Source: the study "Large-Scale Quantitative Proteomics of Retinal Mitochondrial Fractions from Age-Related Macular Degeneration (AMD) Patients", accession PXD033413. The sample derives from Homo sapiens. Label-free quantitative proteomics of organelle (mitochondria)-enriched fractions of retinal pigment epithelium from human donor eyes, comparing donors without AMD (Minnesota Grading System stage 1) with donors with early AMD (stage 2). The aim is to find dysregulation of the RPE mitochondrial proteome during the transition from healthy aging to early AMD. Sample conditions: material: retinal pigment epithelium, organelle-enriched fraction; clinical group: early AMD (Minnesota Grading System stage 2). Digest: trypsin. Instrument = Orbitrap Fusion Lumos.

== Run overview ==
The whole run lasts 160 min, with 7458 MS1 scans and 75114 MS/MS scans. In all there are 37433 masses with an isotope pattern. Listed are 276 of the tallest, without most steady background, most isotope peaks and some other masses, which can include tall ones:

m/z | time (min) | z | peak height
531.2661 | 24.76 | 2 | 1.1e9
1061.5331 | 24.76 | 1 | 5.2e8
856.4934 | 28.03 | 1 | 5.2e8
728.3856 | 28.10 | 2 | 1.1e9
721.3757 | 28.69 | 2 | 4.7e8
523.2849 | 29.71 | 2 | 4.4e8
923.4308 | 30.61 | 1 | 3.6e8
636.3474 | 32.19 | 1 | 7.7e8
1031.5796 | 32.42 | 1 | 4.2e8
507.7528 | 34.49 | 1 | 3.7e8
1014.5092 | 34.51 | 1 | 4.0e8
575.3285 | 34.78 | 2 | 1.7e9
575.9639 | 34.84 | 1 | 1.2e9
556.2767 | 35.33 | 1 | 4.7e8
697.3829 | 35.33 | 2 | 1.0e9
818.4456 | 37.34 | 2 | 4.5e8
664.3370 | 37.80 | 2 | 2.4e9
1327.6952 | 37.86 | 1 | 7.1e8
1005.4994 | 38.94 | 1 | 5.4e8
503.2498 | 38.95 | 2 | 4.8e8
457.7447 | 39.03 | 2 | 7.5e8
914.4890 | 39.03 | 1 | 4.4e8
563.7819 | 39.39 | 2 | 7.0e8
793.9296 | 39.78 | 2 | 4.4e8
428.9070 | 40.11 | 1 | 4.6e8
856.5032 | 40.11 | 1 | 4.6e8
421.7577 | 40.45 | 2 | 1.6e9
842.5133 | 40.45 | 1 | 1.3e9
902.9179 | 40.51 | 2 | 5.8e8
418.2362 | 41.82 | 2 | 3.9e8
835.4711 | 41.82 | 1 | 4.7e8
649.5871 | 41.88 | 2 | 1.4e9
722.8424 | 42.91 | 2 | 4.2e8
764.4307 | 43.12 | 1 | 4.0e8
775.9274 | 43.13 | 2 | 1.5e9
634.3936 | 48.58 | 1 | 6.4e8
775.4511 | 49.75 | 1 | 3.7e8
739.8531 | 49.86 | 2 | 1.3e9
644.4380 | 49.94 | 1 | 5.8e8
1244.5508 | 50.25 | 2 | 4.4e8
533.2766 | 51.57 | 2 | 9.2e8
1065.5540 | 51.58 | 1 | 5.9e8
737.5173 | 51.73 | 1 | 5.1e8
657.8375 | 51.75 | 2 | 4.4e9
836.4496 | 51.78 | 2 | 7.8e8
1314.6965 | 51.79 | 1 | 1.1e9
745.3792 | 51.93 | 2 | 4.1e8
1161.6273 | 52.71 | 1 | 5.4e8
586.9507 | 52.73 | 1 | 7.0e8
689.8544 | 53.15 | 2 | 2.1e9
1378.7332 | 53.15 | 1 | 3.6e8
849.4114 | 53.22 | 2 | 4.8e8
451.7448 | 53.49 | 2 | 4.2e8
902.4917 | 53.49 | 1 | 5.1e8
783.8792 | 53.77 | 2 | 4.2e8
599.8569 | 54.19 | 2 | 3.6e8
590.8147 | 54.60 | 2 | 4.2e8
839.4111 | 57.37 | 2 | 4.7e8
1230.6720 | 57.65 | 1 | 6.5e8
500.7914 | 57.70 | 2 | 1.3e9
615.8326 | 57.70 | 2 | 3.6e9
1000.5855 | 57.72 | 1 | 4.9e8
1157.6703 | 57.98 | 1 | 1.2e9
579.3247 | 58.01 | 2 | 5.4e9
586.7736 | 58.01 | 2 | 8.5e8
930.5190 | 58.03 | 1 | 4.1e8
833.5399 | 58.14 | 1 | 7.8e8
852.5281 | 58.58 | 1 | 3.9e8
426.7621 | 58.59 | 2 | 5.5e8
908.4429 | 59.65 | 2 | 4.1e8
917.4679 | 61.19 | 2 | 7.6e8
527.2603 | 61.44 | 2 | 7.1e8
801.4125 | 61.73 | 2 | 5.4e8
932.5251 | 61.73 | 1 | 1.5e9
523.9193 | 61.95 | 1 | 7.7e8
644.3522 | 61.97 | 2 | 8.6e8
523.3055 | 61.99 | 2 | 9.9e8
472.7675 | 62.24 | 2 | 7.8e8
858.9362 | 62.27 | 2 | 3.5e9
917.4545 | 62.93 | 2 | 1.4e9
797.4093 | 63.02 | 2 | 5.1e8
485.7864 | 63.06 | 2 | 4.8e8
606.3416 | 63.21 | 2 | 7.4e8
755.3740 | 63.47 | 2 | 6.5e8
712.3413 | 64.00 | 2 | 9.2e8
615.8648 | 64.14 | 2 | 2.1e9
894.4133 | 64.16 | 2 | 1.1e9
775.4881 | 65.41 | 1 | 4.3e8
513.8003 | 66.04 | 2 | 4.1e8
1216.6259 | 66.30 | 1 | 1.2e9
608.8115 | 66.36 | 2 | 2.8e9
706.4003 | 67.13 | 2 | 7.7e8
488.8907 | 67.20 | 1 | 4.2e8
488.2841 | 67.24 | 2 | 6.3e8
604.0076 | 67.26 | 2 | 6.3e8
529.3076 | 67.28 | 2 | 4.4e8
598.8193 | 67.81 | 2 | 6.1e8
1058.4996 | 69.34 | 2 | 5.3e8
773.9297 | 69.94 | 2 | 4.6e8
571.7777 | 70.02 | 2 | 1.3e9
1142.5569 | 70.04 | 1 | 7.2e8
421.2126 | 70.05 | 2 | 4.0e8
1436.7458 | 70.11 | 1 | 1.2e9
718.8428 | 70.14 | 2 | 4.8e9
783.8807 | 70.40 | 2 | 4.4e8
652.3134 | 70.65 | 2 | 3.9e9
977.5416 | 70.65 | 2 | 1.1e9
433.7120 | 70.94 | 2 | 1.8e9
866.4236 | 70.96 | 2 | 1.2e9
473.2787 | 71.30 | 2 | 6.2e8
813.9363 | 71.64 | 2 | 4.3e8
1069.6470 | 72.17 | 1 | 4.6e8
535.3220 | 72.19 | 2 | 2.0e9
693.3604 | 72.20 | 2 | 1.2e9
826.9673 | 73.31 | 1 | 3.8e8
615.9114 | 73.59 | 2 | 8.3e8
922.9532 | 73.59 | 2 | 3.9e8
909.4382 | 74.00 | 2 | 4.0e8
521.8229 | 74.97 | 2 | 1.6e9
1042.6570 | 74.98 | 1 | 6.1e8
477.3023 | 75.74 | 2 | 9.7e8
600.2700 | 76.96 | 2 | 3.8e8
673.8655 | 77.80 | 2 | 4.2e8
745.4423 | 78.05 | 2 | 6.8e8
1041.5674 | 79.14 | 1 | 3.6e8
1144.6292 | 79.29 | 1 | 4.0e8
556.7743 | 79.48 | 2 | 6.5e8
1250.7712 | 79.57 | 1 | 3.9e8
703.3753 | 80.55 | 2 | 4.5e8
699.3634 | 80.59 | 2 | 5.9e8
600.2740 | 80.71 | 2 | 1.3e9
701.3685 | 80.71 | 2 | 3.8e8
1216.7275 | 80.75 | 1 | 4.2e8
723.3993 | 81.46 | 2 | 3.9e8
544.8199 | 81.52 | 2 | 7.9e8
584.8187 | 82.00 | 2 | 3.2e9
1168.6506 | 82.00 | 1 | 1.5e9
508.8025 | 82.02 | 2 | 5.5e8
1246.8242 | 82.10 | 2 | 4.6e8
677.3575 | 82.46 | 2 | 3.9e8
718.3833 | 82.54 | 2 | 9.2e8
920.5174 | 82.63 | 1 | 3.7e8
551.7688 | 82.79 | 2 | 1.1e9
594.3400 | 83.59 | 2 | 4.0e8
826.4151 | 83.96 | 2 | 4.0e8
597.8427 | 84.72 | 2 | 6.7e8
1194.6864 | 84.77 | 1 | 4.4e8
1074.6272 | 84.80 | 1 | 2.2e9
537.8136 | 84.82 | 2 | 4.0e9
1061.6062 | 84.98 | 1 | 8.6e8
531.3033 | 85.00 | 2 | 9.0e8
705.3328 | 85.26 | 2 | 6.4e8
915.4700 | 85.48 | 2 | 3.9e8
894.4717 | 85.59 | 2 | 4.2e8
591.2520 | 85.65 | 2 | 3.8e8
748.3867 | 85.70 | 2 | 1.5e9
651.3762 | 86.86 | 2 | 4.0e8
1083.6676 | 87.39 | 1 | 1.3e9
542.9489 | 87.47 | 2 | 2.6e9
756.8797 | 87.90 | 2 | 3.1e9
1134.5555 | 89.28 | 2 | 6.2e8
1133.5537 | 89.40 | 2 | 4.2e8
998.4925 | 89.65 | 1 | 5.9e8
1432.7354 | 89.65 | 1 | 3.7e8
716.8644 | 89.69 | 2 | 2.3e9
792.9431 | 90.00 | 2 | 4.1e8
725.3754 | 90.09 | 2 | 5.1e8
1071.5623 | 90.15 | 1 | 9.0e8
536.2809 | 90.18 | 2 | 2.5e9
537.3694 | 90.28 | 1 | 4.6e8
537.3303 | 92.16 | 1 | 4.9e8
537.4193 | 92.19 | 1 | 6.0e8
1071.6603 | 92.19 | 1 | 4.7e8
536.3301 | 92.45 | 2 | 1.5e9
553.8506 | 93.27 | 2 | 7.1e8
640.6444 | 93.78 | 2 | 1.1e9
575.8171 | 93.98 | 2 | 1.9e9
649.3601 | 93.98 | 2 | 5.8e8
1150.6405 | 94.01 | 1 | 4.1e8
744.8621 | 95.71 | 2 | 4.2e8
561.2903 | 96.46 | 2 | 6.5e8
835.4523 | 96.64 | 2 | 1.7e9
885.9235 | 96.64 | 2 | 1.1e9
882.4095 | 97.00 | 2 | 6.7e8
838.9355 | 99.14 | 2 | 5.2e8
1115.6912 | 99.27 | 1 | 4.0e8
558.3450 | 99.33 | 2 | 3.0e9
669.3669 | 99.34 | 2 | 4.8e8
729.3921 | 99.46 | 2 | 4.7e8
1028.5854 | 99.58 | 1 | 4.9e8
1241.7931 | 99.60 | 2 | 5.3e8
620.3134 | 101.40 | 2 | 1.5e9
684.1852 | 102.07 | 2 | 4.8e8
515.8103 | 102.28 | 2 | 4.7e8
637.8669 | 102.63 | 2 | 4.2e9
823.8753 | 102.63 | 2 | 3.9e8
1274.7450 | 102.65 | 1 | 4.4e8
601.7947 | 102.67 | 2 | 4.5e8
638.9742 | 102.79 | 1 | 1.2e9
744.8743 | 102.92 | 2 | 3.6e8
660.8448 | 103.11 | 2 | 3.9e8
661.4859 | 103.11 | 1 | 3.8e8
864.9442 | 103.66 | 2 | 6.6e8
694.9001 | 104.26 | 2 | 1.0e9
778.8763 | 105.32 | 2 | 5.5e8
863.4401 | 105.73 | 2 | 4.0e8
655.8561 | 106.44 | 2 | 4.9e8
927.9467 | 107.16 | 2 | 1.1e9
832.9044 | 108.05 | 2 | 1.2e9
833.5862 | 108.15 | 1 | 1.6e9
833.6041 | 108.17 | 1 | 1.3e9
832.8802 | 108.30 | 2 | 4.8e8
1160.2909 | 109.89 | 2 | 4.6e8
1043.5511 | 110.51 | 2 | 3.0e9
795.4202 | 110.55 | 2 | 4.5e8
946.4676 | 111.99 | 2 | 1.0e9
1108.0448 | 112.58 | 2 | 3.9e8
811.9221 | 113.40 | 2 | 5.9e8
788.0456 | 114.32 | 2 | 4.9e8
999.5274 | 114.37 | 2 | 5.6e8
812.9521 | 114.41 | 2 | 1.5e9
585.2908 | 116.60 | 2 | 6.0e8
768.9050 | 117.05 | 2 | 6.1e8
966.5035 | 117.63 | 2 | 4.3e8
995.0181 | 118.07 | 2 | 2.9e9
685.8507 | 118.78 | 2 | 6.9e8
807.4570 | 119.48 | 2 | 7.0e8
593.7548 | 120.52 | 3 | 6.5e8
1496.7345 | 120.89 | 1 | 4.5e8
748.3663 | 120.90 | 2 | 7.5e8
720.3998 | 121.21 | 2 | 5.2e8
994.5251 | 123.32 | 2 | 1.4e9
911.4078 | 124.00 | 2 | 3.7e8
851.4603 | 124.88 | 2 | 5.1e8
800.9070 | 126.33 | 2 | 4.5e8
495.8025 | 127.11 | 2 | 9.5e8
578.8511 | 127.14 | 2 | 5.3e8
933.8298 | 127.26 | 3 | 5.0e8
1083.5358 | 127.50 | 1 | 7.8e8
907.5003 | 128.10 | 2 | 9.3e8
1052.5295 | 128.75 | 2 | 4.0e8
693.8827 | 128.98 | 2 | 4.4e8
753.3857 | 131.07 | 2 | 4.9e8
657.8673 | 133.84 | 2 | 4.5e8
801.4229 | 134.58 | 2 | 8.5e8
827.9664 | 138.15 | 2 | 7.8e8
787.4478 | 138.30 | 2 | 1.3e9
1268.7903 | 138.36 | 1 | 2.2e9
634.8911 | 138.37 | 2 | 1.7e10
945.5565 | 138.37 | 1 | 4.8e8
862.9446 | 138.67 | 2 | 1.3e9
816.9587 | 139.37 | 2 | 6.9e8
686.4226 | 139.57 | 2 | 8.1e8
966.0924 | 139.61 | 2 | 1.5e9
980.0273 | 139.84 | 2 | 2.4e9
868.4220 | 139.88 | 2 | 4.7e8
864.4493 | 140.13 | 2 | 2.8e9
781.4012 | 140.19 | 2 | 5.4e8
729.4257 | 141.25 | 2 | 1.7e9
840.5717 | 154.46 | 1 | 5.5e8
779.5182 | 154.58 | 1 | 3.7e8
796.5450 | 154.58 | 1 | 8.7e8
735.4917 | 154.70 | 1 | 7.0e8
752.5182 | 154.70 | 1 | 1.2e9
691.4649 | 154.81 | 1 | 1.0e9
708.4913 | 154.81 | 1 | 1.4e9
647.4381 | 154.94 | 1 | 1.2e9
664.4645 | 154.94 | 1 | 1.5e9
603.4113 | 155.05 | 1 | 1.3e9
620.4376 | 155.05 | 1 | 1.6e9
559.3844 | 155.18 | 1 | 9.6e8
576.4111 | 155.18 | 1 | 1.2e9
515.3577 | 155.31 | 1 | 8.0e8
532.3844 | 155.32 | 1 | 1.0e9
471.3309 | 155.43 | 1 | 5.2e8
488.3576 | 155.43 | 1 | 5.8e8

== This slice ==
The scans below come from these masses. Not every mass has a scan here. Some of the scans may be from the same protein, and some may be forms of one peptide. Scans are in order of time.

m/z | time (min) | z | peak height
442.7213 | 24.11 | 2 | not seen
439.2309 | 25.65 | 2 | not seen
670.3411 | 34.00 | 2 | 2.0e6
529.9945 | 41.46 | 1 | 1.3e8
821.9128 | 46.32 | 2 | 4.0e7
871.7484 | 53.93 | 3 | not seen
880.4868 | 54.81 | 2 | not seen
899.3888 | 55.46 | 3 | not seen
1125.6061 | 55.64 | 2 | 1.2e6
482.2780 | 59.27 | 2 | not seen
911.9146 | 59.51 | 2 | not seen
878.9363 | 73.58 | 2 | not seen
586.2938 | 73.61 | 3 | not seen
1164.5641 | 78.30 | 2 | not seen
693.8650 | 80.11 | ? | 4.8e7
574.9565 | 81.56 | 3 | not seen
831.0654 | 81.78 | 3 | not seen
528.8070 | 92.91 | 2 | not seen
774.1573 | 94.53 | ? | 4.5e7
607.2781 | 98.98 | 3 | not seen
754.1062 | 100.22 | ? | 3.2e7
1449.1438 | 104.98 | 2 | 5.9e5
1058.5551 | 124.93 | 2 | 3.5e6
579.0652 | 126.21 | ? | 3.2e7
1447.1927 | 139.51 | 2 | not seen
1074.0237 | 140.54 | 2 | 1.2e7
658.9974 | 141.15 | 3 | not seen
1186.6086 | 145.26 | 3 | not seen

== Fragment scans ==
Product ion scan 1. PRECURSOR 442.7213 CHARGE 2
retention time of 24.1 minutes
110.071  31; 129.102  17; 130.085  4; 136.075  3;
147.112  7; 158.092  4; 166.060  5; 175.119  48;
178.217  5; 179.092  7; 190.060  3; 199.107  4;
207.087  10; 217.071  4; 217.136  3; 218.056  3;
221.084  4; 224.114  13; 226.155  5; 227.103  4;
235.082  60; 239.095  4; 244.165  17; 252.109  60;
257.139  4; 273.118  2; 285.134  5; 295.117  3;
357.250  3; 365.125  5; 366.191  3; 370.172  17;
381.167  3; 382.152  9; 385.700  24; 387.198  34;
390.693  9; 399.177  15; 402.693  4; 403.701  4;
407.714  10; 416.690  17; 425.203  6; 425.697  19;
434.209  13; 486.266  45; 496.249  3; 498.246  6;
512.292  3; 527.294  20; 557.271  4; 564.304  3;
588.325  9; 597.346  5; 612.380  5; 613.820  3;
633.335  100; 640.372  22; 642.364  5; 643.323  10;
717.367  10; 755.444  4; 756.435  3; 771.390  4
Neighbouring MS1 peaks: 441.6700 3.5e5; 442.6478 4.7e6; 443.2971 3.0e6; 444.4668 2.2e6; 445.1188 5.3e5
Match: NHFVPDR
Confidence in the match: 0.99
From: Retinoid isomerohydrolase (RPE65, Q16518)
Ions assigned:
  633.34 y5
  235.08 b2-NH3
  252.11 b2
  175.12 y1
  486.27 y4
  387.20 y3
  110.07 imm. H
  385.70 y6++
  370.17 y3-NH3
  399.18 b3
  434.21 parent-NH3++
  224.11 a2
  382.15 b3-NH3
  498.25 b4
  285.13 internal-HF
  257.14 internal-HF-CO
  158.09 y1-NH3
  381.17 b3-H2O
  273.12 y2-NH3

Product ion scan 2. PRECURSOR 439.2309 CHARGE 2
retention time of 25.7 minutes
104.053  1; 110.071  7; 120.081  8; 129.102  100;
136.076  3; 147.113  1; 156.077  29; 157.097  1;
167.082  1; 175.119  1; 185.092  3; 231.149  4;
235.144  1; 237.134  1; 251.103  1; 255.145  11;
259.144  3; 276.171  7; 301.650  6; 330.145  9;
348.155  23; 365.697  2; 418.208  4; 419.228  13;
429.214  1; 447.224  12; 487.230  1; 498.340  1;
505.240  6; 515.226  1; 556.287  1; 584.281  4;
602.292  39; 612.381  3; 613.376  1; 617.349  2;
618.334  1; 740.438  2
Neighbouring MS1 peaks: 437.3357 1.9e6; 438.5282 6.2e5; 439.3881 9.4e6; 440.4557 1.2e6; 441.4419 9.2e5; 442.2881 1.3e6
Match: FKPSYVH
Confidence in the match: 0.99
From: Retinoid isomerohydrolase (RPE65, Q16518)
Ions assigned:
  602.29 y5
  156.08 y1
  348.16 internal-PSY
  447.22 internal-PSYV
  255.15 y2
  330.15 internal-PSY-H2O
  120.08 imm. F
  110.07 imm. H
  276.17 b2
  301.65 y5++
  505.24 y4
  418.21 y3
  584.28 y5-H2O
  185.09 internal-PS
  259.14 b2-NH3
  136.08 imm. Y
  365.70 y6++
  487.23 y4-H2O
  237.13 y2-H2O
  157.10 internal-PS-CO
  167.08 internal-PS-H2O
  251.10 internal-SY

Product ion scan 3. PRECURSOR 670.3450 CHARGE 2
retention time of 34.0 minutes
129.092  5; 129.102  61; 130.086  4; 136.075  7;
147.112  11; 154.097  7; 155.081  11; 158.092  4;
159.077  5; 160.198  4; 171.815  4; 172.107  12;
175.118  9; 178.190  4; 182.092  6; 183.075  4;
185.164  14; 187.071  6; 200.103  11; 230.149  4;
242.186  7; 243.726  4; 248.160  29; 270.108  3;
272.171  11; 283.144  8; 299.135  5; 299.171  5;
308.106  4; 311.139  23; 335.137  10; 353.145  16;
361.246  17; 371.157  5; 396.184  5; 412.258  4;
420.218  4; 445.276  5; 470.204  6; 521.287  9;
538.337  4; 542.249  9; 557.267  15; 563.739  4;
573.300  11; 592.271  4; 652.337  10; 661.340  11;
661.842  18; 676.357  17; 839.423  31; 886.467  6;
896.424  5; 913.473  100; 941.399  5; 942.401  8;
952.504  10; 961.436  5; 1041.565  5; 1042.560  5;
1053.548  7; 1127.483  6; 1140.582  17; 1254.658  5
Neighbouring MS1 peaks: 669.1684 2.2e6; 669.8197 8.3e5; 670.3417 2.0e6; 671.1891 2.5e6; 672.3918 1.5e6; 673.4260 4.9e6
Match: QASTLYSNNITK
Confidence in the match: 0.99
From: NAD(P) transhydrogenase, mitochondrial (NNT, Q13423)
Ions assigned:
  129.10 y1-H2O
  839.42 y7
  248.16 y2
  661.84 parent-NH3++
  1140.58 y10
  676.36 y6
  361.25 y3
  172.11 a2
  147.11 y1
  661.34 parent-H2O++
  200.10 b2
  952.50 y8
  1053.55 y9
  136.08 imm. Y
  182.09 b2-H2O
  371.16 b4-NH3
  961.44 b9-H2O
  183.08 b2-NH3
  420.22 y7++
  130.09 y1-NH3
  230.15 y2-H2O
  270.11 b3-NH3

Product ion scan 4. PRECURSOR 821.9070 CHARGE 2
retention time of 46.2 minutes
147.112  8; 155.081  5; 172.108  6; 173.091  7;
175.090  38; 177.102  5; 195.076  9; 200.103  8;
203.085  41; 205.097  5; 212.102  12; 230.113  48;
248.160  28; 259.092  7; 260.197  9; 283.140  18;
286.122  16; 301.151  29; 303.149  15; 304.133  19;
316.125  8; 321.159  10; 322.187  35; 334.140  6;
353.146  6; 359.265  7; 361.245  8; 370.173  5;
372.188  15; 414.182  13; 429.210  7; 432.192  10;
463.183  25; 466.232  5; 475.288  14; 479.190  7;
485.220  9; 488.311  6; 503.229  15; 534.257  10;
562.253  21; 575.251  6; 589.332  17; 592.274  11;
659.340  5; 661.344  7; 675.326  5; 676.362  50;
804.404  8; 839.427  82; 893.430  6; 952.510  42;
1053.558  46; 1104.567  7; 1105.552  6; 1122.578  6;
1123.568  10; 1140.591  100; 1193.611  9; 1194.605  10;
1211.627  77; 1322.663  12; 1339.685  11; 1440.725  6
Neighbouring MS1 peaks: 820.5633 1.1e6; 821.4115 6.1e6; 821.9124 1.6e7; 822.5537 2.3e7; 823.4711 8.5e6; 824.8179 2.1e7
Compared with scan 3, the neutral mass is about 303.12 Da heavier. Recurring here: scan 3's y1, y2, y3, y6, y7, y8, y9 and y10. Shifted by that mass: scan 3's b2 to 503.23 (b5 here).
Match: MATQASTLYSNNITK
Confidence in the match: 0.99
From: NAD(P) transhydrogenase, mitochondrial (NNT, Q13423)
Ions assigned:
  1140.59 y10
  839.43 y7
  1211.63 y11
  676.36 y6
  230.11 internal-TQ
  1053.56 y9
  952.51 y8
  203.09 b2
  175.09 a2
  301.15 internal-ATQ
  248.16 y2
  304.13 b3
  283.14 internal-ATQ-H2O
  589.33 y5
  286.12 b3-H2O
  372.19 internal-ATQA
  503.23 b5
  475.29 y4
  414.18 b4-H2O
  1322.66 y12-NH3
  212.10 internal-TQ-H2O
  1339.69 y12
  1123.57 y10-NH3
  432.19 b4
  1194.61 y11-NH3
  485.22 b5-H2O
  1193.61 y11-H2O
  200.10 internal-QA
  361.25 y3
  147.11 y1
  316.13 internal-SNN
  429.21 internal-SNNI
  479.19 internal-YSNN
  661.34 y12-H2O++
  173.09 internal-AT
  1440.73 y13
  1122.58 y10-H2O
  172.11 internal-QA-CO
  155.08 internal-AT-H2O
  659.34 y6-NH3

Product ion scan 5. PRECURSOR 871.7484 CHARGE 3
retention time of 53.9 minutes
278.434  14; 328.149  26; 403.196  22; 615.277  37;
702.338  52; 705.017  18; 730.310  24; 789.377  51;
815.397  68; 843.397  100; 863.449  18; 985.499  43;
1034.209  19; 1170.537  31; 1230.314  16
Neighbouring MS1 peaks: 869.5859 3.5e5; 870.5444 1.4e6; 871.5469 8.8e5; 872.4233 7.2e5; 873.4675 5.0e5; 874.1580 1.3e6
Match: RDDGQASIPTEISGNSPVSPNTQDK
Confidence in the match: 0.90
From: Bridge-like lipid transfer protein family member 1 (BLTP1, Q2LD37)
Ions assigned:
  843.40 b8
  815.40 a8
  702.34 y6
  789.38 y7
  985.50 y9
  1170.54 b11
  328.15 internal-PTE
  730.31 b7

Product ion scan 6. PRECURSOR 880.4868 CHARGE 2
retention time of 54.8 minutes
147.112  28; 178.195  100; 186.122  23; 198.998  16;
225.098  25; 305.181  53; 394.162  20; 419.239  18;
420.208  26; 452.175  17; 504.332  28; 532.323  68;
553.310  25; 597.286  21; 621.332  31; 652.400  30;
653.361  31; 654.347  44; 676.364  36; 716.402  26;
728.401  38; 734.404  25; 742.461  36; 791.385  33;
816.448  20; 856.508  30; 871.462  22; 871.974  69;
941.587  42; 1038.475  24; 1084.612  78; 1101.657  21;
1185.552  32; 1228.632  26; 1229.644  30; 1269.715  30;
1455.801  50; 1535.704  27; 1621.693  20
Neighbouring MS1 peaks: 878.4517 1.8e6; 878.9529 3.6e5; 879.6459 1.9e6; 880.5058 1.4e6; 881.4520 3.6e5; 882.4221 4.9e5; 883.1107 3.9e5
Match: RYVLPLNIDK[Carbamidomethyl]ADTGK
Confidence in the match: 0.90
From: Retinoid isomerohydrolase (RPE65, Q16518)
Ions assigned:
  1084.61 b9
  871.97 parent-NH3++
  532.32 b4
  305.18 y3
  1455.80 b12
  728.40 b12++
  676.36 y6
  742.46 b6
  791.39 y7
  1229.64 y11 isotope
  856.51 b7
  1269.72 b10
  147.11 y1
  420.21 y4
  1228.63 y11
  186.12 y2-H2O
  419.24 b3

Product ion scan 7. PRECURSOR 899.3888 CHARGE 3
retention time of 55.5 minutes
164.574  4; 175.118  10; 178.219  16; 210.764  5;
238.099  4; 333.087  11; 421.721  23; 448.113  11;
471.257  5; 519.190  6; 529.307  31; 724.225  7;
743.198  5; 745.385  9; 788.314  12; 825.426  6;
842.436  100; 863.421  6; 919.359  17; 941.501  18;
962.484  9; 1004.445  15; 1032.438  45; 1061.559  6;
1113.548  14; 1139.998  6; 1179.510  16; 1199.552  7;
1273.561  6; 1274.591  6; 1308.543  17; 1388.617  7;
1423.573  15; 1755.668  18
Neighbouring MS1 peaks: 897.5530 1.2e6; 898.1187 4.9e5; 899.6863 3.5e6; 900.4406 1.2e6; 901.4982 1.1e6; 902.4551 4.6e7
Match: DSAQRDDMIFEDC[Carbamidomethyl]GDVPSEPKER
Confidence in the match: 0.99
From: Sodium/potassium-transporting ATPase subunit beta-1 (ATP1B1, P05026)
Ions assigned:
  842.44 y7
  1032.44 b9
  529.31 y4
  421.72 y7++
  1755.67 b15
  941.50 y8
  919.36 b8
  1308.54 b11
  1179.51 b10
  1004.45 a9
  1423.57 b12
  1113.55 y10
  788.31 b7
  448.11 internal-DC[Carbamidomethyl]GD
  333.09 internal-DC[Carbamidomethyl]G
  175.12 y1
  745.39 y6
  1388.62 y12
  471.26 y8++

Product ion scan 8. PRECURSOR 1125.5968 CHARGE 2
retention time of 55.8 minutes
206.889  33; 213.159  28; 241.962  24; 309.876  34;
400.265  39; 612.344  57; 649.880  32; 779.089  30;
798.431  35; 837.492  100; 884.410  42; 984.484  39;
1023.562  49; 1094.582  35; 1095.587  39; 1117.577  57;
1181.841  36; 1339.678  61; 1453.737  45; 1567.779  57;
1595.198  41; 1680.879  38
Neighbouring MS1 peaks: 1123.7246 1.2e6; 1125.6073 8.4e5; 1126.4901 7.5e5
Match: VLAGQTLDINMAGEPKPDRPK
Confidence in the match: 0.99
From: RNA-binding protein Raly (RALY, Q9UKM9)
Ions assigned:
  837.49 y7
  1339.68 y12
  612.34 y5
  1567.78 y14
  1023.56 y9
  400.27 y3
  1095.59 y10 isotope
  1680.88 y15
  1094.58 y10
  798.43 b8
  213.16 b2

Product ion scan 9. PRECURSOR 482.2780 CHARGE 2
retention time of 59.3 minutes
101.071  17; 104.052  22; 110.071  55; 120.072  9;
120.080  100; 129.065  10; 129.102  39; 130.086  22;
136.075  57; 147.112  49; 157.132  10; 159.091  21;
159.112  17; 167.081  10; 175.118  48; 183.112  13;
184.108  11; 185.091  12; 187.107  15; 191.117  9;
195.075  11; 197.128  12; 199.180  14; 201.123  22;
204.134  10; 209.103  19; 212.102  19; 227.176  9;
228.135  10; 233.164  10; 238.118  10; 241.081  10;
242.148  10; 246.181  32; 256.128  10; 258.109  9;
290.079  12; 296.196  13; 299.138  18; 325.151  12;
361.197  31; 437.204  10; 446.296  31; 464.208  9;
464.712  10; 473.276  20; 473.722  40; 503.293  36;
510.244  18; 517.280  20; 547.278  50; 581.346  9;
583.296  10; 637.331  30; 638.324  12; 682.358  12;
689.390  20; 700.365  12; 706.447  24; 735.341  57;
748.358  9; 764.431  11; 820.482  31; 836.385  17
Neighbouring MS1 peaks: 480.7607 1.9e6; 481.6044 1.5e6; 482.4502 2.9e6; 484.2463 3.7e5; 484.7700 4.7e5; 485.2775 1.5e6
Match: QEFLTVVK
Confidence in the match: 0.95
From: Bridge-like lipid transfer protein family member 1 (BLTP1, Q2LD37)
Ions assigned:
  120.08 imm. F
  147.11 y1
  129.10 y1-H2O
  246.18 y2
  446.30 y4
  706.45 y6
  130.09 y1-NH3
  473.28 parent-H2O++
  101.07 a1
  700.37 b6-H2O
  241.08 b2-NH3
  258.11 b2

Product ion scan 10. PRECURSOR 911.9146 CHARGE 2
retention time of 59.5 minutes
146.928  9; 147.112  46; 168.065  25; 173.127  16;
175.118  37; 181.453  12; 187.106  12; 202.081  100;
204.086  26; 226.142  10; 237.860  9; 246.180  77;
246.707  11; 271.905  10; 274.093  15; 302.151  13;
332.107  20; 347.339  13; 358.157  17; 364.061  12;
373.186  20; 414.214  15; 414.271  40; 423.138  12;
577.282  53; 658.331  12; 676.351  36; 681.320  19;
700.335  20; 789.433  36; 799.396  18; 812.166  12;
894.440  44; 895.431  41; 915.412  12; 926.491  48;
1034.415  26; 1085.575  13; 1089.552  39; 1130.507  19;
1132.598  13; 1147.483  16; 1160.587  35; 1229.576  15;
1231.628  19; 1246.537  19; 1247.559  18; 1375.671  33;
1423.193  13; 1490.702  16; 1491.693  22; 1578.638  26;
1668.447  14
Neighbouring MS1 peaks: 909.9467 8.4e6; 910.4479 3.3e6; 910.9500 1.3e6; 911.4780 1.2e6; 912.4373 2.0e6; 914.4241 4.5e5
Match: SNMDGSAAYHLVSEDVK
Confidence in the match: 0.99
From: Sortilin-related receptor (SORL1, Q92673)
Ions assigned:
  202.08 b2
  246.18 y2
  577.28 y5
  926.49 y8
  147.11 y1
  1089.55 y9
  676.35 y6
  789.43 y7
  1160.59 y10
  1375.67 y13
  1491.69 y14 isotope
  332.11 internal-SED
  1231.63 y11
  1246.54 b12
  1490.70 y14
  1147.48 b11
  414.21 internal-YHL
  187.11 internal-VS
  658.33 y6-H2O

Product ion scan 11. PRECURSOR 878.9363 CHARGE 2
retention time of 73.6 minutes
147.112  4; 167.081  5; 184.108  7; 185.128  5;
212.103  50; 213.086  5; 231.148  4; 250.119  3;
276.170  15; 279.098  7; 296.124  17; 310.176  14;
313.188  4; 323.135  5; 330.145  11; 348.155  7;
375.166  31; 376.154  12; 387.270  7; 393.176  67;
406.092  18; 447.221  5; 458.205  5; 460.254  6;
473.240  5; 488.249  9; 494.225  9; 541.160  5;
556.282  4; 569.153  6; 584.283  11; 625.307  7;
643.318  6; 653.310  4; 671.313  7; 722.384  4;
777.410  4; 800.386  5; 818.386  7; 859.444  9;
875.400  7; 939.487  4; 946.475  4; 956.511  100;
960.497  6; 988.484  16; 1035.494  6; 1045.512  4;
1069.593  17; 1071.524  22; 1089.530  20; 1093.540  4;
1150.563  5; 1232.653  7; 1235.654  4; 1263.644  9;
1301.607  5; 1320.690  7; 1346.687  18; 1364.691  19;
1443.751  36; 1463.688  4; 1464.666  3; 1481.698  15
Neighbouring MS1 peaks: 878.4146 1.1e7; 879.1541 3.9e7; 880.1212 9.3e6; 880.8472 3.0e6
Relative to scan 2, the neutral mass is about 879.41 Da heavier. Recurring here: that scan's b2. Moved by the same mass: that scan's y1 to 1035.49 (y9 here), y5 to 1481.70 (y13 here).
Match: FKPSYVHSFGLTPNY
Confidence in the match: 0.99
From: Retinoid isomerohydrolase (RPE65, Q16518)
Ions assigned:
  393.18 y3
  1443.75 b13-H2O
  375.17 y3-H2O
  1364.69 b12
  1346.69 b12-H2O
  296.12 y2
  1481.70 y13
  276.17 b2
  376.15 y3-NH3
  330.15 internal-PSY-H2O
  584.28 internal-PSYVH
  1263.64 b11
  494.23 y4
  859.44 b7
  671.31 internal-PSYVHS
  348.16 internal-PSY
  279.10 y2-NH3
  1035.49 y9
  460.25 b4
  1150.56 b10
  447.22 internal-PSYV
  1463.69 y13-H2O
  1093.54 b9
  313.19 internal-KPS
  722.38 b6
  1235.65 a11
  946.48 b8
  1464.67 y13-NH3

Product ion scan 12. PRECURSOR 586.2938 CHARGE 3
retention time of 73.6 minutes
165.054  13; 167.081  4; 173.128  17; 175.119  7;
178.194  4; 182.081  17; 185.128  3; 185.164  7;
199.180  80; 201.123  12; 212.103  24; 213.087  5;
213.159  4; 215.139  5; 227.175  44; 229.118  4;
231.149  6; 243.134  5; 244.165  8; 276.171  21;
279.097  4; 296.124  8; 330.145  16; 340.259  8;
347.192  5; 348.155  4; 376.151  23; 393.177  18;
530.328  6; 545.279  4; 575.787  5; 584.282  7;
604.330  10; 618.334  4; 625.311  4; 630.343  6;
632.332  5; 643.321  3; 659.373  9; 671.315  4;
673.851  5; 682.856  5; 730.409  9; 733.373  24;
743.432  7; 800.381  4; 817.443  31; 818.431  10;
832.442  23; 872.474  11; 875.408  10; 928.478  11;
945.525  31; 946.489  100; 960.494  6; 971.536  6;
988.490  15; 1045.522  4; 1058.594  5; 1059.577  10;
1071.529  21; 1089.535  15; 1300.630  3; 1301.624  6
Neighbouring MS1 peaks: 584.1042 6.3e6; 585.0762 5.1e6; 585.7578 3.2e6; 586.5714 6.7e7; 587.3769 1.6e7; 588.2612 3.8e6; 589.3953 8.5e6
Same neutral mass as scan 11, at another charge and at about the same time. Shared peaks include that scan's b2, b8, y2 and y3.
Match: FKPSYVHSFGLTPNY
Confidence in the match: 0.99
From: Retinoid isomerohydrolase (RPE65, Q16518)
Ions assigned:
  946.49 b8
  376.15 y3-NH3
  276.17 b2
  393.18 y3
  182.08 y1
  330.15 internal-PSY-H2O
  928.48 b8-H2O
  296.12 y2
  584.28 internal-PSYVH
  632.33 b11++
  575.79 b10++
  673.85 b12-H2O++
  682.86 b12++
  671.32 internal-PSYVHS
  279.10 y2-NH3
  348.16 internal-PSY

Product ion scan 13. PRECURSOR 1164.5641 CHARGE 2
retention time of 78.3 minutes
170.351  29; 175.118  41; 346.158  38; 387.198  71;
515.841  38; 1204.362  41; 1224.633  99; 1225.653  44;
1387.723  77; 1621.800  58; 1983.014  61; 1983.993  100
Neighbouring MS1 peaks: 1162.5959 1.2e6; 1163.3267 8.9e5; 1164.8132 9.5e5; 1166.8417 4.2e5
Match: C[Carbamidomethyl]GKPYTYAYGLGLNHFVPDR
Confidence in the match: 0.90
From: Retinoid isomerohydrolase (RPE65, Q16518)
Ions assigned:
  1224.63 y11
  1387.72 y12
  387.20 y3
  1983.01 y17
  1621.80 y14
  175.12 y1
  346.16 b3

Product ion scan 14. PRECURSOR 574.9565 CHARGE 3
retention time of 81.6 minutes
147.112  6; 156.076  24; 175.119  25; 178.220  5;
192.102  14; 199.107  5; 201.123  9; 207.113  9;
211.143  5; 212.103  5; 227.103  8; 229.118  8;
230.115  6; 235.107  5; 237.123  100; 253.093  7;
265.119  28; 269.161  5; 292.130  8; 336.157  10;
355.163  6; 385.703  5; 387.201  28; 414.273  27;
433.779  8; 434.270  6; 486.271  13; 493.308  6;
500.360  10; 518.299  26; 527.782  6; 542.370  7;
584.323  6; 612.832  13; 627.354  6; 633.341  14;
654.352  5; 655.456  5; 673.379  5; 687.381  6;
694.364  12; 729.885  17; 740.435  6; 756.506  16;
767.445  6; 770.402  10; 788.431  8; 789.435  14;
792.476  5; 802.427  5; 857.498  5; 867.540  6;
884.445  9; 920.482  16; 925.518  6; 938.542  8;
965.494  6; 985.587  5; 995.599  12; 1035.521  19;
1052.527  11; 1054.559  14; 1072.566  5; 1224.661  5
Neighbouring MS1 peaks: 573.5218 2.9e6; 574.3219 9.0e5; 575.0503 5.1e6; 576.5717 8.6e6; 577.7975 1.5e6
Relative to scan 1, the neutral mass is about 838.42 Da heavier. The peaks in common include that scan's y1, y3, y4, y5 and y6++.
Match: TYAYGLGLNHFVPDR
Confidence in the match: 0.99
From: Retinoid isomerohydrolase (RPE65, Q16518)
Ions assigned:
  237.12 a2
  265.12 b2
  387.20 y3
  175.12 y1
  729.89 y13++
  1054.56 y9
  633.34 y5
  486.27 y4
  612.83 y11++
  694.36 y12++
  770.40 y6
  336.16 b3
  207.11 internal-YA-CO
  884.45 y7
  292.13 internal-AYG
  527.78 y9++
  584.32 y10++
  1224.66 y11
  235.11 internal-YA
  385.70 y6++

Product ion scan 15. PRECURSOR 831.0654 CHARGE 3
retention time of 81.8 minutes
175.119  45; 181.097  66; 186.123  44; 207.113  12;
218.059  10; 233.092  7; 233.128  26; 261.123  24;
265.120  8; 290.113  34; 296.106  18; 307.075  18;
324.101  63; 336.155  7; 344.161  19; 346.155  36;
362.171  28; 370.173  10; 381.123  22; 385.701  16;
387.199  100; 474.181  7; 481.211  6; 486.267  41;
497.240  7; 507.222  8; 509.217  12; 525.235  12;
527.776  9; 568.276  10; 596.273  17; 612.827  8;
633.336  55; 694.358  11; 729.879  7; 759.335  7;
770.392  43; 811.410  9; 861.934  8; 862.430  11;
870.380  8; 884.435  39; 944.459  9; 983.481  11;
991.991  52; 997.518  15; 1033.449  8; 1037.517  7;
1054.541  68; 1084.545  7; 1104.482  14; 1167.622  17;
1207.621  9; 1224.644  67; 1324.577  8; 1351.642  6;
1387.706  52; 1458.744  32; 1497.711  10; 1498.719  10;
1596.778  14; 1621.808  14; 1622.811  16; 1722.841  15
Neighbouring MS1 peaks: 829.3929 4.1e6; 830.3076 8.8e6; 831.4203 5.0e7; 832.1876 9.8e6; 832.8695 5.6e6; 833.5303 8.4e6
Relative to scan 13, the neutral mass is about 163.06 Da heavier. Recurring here: scan 13's y1, y3, y11, y12 and y14. Moved by the same mass: that scan's b3 to 509.22 (b4 here).
Match: YC[Carbamidomethyl]GKPYTYAYGLGLNHFVPDR
Confidence in the match: 0.99
From: Retinoid isomerohydrolase (RPE65, Q16518)
Ions assigned:
  387.20 y3
  1054.54 y9
  1224.64 y11
  324.10 b2
  633.34 y5
  991.99 y17++
  1387.71 y12
  175.12 y1
  186.12 internal-GK
  770.39 y6
  486.27 y4
  884.44 y7
  346.16 internal-C[Carbamidomethyl]GK
  1458.74 y13
  362.17 internal-PYT
  233.13 internal-PY-CO
  261.12 internal-PY
  381.12 b3
  344.16 internal-PYT-H2O
  296.11 a2
  596.27 internal-PYTYA
  1167.62 y10
  385.70 y6++
  1622.81 y14 isotope
  1722.84 y15
  997.52 y8
  1621.81 y14
  1104.48 b9
  525.24 internal-PYTY
  509.22 b4
  983.48 y17-NH3++
  694.36 y12++
  862.43 y15++ isotope
  218.06 internal-C[Carbamidomethyl]G
  370.17 y3-NH3
  527.78 y9++
  1207.62 y11-NH3
  811.41 y14++
  861.93 y15++
  612.83 y11++
  265.12 internal-YT
  1324.58 b11
  1033.45 b8
  870.38 b7
  1084.55 y19++
  1037.52 y9-NH3
  729.88 y13++
  759.34 internal-PYTYAY
  336.16 internal-TYA

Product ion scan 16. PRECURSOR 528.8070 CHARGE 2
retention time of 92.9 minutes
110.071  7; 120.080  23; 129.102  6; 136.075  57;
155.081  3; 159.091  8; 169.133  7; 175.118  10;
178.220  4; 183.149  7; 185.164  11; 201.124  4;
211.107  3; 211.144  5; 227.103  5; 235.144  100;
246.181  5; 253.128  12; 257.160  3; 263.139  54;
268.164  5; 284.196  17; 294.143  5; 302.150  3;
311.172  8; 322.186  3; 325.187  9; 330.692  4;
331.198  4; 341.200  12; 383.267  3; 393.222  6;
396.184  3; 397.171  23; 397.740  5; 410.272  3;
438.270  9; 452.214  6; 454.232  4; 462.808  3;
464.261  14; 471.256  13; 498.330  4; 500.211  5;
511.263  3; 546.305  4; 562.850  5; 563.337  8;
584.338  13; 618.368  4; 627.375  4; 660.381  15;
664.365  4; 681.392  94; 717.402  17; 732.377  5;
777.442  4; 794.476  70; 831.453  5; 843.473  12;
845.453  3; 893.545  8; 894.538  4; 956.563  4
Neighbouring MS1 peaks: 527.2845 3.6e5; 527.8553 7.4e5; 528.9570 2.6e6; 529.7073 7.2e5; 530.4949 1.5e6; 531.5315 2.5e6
Match: YVLPLNID[Dehydrated]K
Confidence in the match: 0.90
From: Retinoid isomerohydrolase (RPE65, Q16518)
Ions assigned:
  235.14 a2
  681.39 y6
  794.48 y7
  136.08 imm. Y
  263.14 b2
  471.26 y4
  584.34 y5
  341.20 y6++
  325.19 internal-PLN
  438.27 y8-H2O++
  893.55 y8
  183.15 internal-LP-CO
  129.10 y1-H2O
  227.10 y2-NH3
  211.14 internal-LP
  397.74 y7++
  777.44 y7-NH3
  454.23 y4-NH3
  664.37 y6-NH3
  211.11 internal-ID[Dehydrated]

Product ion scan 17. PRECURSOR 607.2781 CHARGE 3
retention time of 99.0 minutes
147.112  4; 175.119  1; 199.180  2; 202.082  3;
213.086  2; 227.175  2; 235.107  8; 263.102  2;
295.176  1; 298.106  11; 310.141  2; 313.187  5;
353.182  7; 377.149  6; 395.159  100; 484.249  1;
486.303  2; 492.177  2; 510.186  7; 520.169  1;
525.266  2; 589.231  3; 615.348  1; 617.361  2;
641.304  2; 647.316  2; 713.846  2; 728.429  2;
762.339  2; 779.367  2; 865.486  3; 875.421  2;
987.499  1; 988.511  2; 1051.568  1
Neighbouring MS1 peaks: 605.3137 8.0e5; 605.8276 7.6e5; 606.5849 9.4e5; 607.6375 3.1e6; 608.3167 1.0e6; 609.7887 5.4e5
Match: DFMC[Carbamidomethyl]NTWHLEPTLR
Confidence in the match: 0.90
From: Bridge-like lipid transfer protein family member 1 (BLTP1, Q2LD37)
Ions assigned:
  235.11 a2
  865.49 y7
  486.30 y4
  779.37 y12++
  728.43 y6
  713.85 y11++
  263.10 b2
  615.35 y5
  175.12 y1
  1051.57 y8

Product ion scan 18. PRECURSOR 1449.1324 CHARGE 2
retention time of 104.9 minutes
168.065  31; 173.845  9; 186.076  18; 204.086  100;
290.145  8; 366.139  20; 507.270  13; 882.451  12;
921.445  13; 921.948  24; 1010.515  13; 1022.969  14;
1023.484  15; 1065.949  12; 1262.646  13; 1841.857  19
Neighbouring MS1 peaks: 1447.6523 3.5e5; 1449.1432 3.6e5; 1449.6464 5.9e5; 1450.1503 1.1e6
Match: TPMTN[Glycan:HexNAc2Hex4]SSIQFLDNAFR selected as M+1
Confidence in the match: 0.90
From: N-acetylglucosamine-6-sulfatase (GNS, P15586)
Ions assigned:
  204.09 HexNAc oxonium
  168.07 HexNAc-2H2O oxonium
  921.95 Y0++ isotope
  366.14 HexHexNAc oxonium
  1841.86 Y0
  186.08 HexNAc-H2O oxonium
  1022.97 Y1++
  1010.52 y8
  921.45 Y0++
  507.27 y4
  882.45 y7

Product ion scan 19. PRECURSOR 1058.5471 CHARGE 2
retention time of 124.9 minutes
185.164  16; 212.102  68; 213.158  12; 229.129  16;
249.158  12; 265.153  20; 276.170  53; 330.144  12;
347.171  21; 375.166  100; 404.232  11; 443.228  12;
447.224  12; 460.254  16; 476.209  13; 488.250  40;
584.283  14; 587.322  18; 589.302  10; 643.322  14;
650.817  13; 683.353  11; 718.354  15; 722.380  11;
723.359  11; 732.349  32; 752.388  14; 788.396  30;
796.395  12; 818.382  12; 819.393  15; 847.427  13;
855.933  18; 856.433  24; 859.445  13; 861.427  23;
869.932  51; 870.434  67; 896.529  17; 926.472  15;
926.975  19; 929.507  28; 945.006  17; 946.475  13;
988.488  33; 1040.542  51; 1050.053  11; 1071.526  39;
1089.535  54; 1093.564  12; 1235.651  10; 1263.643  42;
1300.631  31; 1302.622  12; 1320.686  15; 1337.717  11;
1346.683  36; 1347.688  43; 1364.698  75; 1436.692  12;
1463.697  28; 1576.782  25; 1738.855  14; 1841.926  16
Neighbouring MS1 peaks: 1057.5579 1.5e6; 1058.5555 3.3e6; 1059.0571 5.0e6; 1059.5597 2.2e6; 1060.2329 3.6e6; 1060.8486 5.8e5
Compared with scan 12, this peptide measures about 359.22 Da heavier. Recurring here: scan 12's b2 and b8. Shifted by that mass: scan 12's y3 to 752.39 (y6 here).
Match: FKPSYVHSFGLTPNYIVF
Confidence in the match: 0.99
From: Retinoid isomerohydrolase (RPE65, Q16518)
Ions assigned:
  375.17 internal-PNY
  1364.70 b12
  870.43 b15++ isotope
  276.17 b2
  869.93 b15++
  1347.69 b12-H2O isotope
  1263.64 b11
  488.25 internal-PNYI
  1346.68 b12-H2O
  788.40 b14++
  861.43 b15-NH3++
  265.15 y2
  926.98 b16++ isotope
  587.32 internal-PNYIV
  460.25 b4
  926.47 b16++
  584.28 internal-PSYVH
  752.39 y6
  1738.86 b15
  476.21 internal-TPNY
  946.48 b8
  859.45 b7
  447.22 internal-PSYV
  443.23 b4-NH3
  722.38 b6
  1235.65 a11

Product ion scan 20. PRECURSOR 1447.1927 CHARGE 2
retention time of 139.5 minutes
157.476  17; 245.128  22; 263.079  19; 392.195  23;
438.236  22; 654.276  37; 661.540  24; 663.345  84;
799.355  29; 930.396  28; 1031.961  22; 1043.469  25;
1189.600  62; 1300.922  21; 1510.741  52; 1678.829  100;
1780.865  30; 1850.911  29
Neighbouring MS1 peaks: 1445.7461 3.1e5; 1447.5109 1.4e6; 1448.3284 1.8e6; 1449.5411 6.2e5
Match: FEPFFMMIATPAPHSPWTAAPQYQK
Confidence in the match: 0.90
From: N-acetylglucosamine-6-sulfatase (GNS, P15586)
Ions assigned:
  1678.83 y15
  663.35 y5
  1189.60 y10
  1510.74 y13
  654.28 internal-PFFMM
  1850.91 y17
  799.36 b6
  930.40 b7
  1043.47 b8
  392.20 internal-PFF
  245.13 internal-PF
  438.24 y3

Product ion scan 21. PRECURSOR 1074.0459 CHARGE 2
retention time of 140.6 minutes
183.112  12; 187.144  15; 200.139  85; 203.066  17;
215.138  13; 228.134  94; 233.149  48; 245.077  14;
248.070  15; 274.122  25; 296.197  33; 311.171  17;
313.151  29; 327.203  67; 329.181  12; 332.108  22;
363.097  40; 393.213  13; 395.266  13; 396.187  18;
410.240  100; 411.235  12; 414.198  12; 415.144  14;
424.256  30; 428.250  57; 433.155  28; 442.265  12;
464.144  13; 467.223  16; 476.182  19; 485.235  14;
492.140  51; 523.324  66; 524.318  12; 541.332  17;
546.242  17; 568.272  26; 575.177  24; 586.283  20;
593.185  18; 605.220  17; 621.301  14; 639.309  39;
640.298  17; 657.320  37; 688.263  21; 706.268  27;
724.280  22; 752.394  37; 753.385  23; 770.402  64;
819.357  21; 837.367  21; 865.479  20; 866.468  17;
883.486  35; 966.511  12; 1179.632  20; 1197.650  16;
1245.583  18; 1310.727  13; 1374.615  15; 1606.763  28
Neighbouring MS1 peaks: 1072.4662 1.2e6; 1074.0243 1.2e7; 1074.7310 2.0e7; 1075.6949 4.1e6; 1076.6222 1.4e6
Match: NLVTLPNTTATAILC[Carbamidomethyl]SDETI
Confidence in the match: 0.90
From: Retinoid isomerohydrolase (RPE65, Q16518)
Ions assigned:
  410.24 b4-H2O
  228.13 b2
  200.14 a2
  327.20 b3
  523.32 b5-H2O
  428.25 b4
  492.14 internal-C[Carbamidomethyl]SDE
  233.15 y2
  363.10 internal-C[Carbamidomethyl]SD
  313.15 internal-PNT
  433.16 internal-SDET
  1606.76 y15
  706.27 y6-H2O
  274.12 internal-LC[Carbamidomethyl]
  332.11 internal-SDE
  724.28 y6
  837.37 y7
  819.36 y7-H2O
  586.28 internal-PNTTAT
  1179.63 b12-H2O
  476.18 internal-LC[Carbamidomethyl]SD
  203.07 internal-SD
  546.24 y5-H2O
  541.33 b5
  1197.65 b12
  248.07 internal-C[Carbamidomethyl]S
  485.24 internal-PNTTA
  245.08 internal-DE
  215.14 y2-H2O
  1310.73 b13
  414.20 internal-PNTT

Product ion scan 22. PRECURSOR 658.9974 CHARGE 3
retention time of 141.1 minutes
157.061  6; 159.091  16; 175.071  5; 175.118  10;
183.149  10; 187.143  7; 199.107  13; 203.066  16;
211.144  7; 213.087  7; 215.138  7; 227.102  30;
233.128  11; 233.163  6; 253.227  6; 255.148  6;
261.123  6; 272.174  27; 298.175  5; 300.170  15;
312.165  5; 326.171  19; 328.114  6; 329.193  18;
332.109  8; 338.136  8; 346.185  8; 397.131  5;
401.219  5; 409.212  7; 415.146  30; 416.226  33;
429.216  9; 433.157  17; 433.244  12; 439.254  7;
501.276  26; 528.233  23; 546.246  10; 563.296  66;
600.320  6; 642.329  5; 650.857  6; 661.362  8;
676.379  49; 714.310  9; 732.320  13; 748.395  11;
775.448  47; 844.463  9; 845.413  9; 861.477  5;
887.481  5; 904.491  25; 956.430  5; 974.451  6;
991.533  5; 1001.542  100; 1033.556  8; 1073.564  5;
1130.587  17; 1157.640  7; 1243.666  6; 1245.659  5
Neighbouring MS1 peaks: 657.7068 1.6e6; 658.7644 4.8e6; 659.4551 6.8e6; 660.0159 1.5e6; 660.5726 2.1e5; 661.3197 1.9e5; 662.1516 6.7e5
Match: SDETIWLEPEVLFSGPR
Confidence in the match: 0.99
From: Retinoid isomerohydrolase (RPE65, Q16518)
Ions assigned:
  1001.54 y9
  563.30 y5
  676.38 y6
  775.45 y7
  416.23 y4
  415.15 b4-H2O
  227.10 internal-EP
  272.17 y2
  501.28 y9++
  904.49 y8
  528.23 b5-H2O
  326.17 internal-PEV
  329.19 y3
  1130.59 y10
  433.16 b4
  203.07 b2
  159.09 imm. W
  300.17 internal-IW
  199.11 internal-EP-CO
  732.32 b6
  546.25 b5
  175.12 y1
  845.41 b7
  714.31 b6-H2O
  429.22 internal-WLE
  332.11 b3
  215.14 internal-TI
  187.14 internal-TI-CO
  439.25 internal-PEVL
  974.45 b8
  255.15 y2-NH3
  1243.67 y11
  312.17 y3-NH3
  175.07 a2
  401.22 internal-TIW
  956.43 b8-H2O

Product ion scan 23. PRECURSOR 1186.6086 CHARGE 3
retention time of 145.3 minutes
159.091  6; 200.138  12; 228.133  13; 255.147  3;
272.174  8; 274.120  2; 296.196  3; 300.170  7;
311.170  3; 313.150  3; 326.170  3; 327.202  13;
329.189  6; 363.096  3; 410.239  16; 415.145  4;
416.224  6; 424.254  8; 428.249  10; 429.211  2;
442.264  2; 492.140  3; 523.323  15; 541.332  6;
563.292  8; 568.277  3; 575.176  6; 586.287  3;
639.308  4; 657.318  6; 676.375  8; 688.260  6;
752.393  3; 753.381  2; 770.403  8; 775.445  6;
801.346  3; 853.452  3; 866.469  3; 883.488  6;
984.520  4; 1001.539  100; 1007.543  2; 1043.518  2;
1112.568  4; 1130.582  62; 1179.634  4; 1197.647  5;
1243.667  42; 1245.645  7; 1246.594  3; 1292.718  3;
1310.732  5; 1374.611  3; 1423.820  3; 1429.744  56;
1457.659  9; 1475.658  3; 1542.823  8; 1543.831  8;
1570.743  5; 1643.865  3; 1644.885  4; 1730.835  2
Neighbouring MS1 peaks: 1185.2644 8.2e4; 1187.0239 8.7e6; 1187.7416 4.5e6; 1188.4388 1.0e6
Against scan 21, this peptide measures about 1410.73 Da heavier. Recurring here: that scan's b2, b3, b4, b5, b12 and b13. Shifted by that mass: that scan's y2 to 1643.87 (y14 here).
Match: NLVTLPNTTATAILC[Carbamidomethyl]SDETIWLEPEVLFSGPR
Confidence in the match: 0.99
From: Retinoid isomerohydrolase (RPE65, Q16518)
Ions assigned:
  1001.54 y9
  1130.58 y10
  1429.74 y12
  1243.67 y11
  410.24 b4-H2O
  523.32 b5-H2O
  327.20 b3
  228.13 b2
  200.14 a2
  428.25 b4
  1543.83 y13 isotope
  563.29 y5
  676.38 y6
  272.17 y2
  1542.82 y13
  300.17 internal-IW
  775.45 y7
  541.33 b5
  159.09 imm. W
  329.19 y3
  416.22 y4
  1310.73 b13
  1197.65 b12
  1179.63 b12-H2O
  1112.57 y10-H2O
  984.52 y9-NH3
  363.10 internal-C[Carbamidomethyl]SD
  1643.87 y14
  313.15 internal-PNT
  1292.72 b13-H2O
  326.17 internal-PEV
  255.15 y2-NH3
  1423.82 b14
  492.14 internal-C[Carbamidomethyl]SDE
  1007.54 b10-H2O
  274.12 internal-LC[Carbamidomethyl]
  429.21 internal-WLE

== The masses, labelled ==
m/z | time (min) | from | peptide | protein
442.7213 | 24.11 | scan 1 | NHFVPDR | RPE65
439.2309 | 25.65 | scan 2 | FKPSYVH | RPE65
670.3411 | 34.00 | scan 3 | QASTLYSNNITK | NNT
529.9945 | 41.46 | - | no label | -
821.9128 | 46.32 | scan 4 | MATQASTLYSNNITK | NNT
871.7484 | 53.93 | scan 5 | RDDGQASIPTEISGNSPVSPNTQDK | BLTP1
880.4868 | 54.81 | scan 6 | RYVLPLNIDK[Carbamidomethyl]ADTGK | RPE65
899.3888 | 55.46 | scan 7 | DSAQRDDMIFEDC[Carbamidomethyl]GDVPSEPKER | ATP1B1
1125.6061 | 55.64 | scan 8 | VLAGQTLDINMAGEPKPDRPK | RALY
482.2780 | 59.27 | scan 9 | QEFLTVVK | BLTP1
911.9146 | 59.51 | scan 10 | SNMDGSAAYHLVSEDVK | SORL1
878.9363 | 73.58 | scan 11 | FKPSYVHSFGLTPNY | RPE65
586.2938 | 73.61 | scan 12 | FKPSYVHSFGLTPNY | RPE65
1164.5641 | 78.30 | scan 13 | C[Carbamidomethyl]GKPYTYAYGLGLNHFVPDR | RPE65
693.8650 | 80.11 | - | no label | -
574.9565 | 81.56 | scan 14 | TYAYGLGLNHFVPDR | RPE65
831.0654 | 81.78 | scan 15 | YC[Carbamidomethyl]GKPYTYAYGLGLNHFVPDR | RPE65
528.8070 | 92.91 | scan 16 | YVLPLNID[Dehydrated]K | RPE65
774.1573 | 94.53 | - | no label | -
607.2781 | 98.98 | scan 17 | DFMC[Carbamidomethyl]NTWHLEPTLR | BLTP1
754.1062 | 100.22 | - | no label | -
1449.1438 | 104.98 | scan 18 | TPMTN[Glycan:HexNAc2Hex4]SSIQFLDNAFR selected as M+1 | GNS
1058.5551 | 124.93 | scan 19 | FKPSYVHSFGLTPNYIVF | RPE65
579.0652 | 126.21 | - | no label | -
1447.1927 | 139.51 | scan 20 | FEPFFMMIATPAPHSPWTAAPQYQK | GNS
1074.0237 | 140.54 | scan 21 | NLVTLPNTTATAILC[Carbamidomethyl]SDETI | RPE65
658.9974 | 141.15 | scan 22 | SDETIWLEPEVLFSGPR | RPE65
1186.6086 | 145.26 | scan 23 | NLVTLPNTTATAILC[Carbamidomethyl]SDETIWLEPEVLFSGPR | RPE65

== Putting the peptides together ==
- Scans 1, 2, 6, 11, 12, 13, 14, 15, 16, 19, 21, 22 and 23: 12 peptides of Retinoid isomerohydrolase (RPE65, Q16518). These scans cover residues 235-252, 367-413 and 426-446 of its 533 residues.
- Scans 3 and 4: 2 peptides of NAD(P) transhydrogenase, mitochondrial (NNT, Q13423). These scans cover residues 380-394 of its 1086 residues.
- Scans 5, 9 and 17: 3 peptides of Bridge-like lipid transfer protein family member 1 (BLTP1, Q2LD37). These scans cover residues 1272-1296, 2861-2868 and 4921-4934 of its 5005 residues.
- Scans 18 and 20: 2 peptides of N-acetylglucosamine-6-sulfatase (GNS, P15586). These scans cover residues 222-246 and 275-290 of its 552 residues.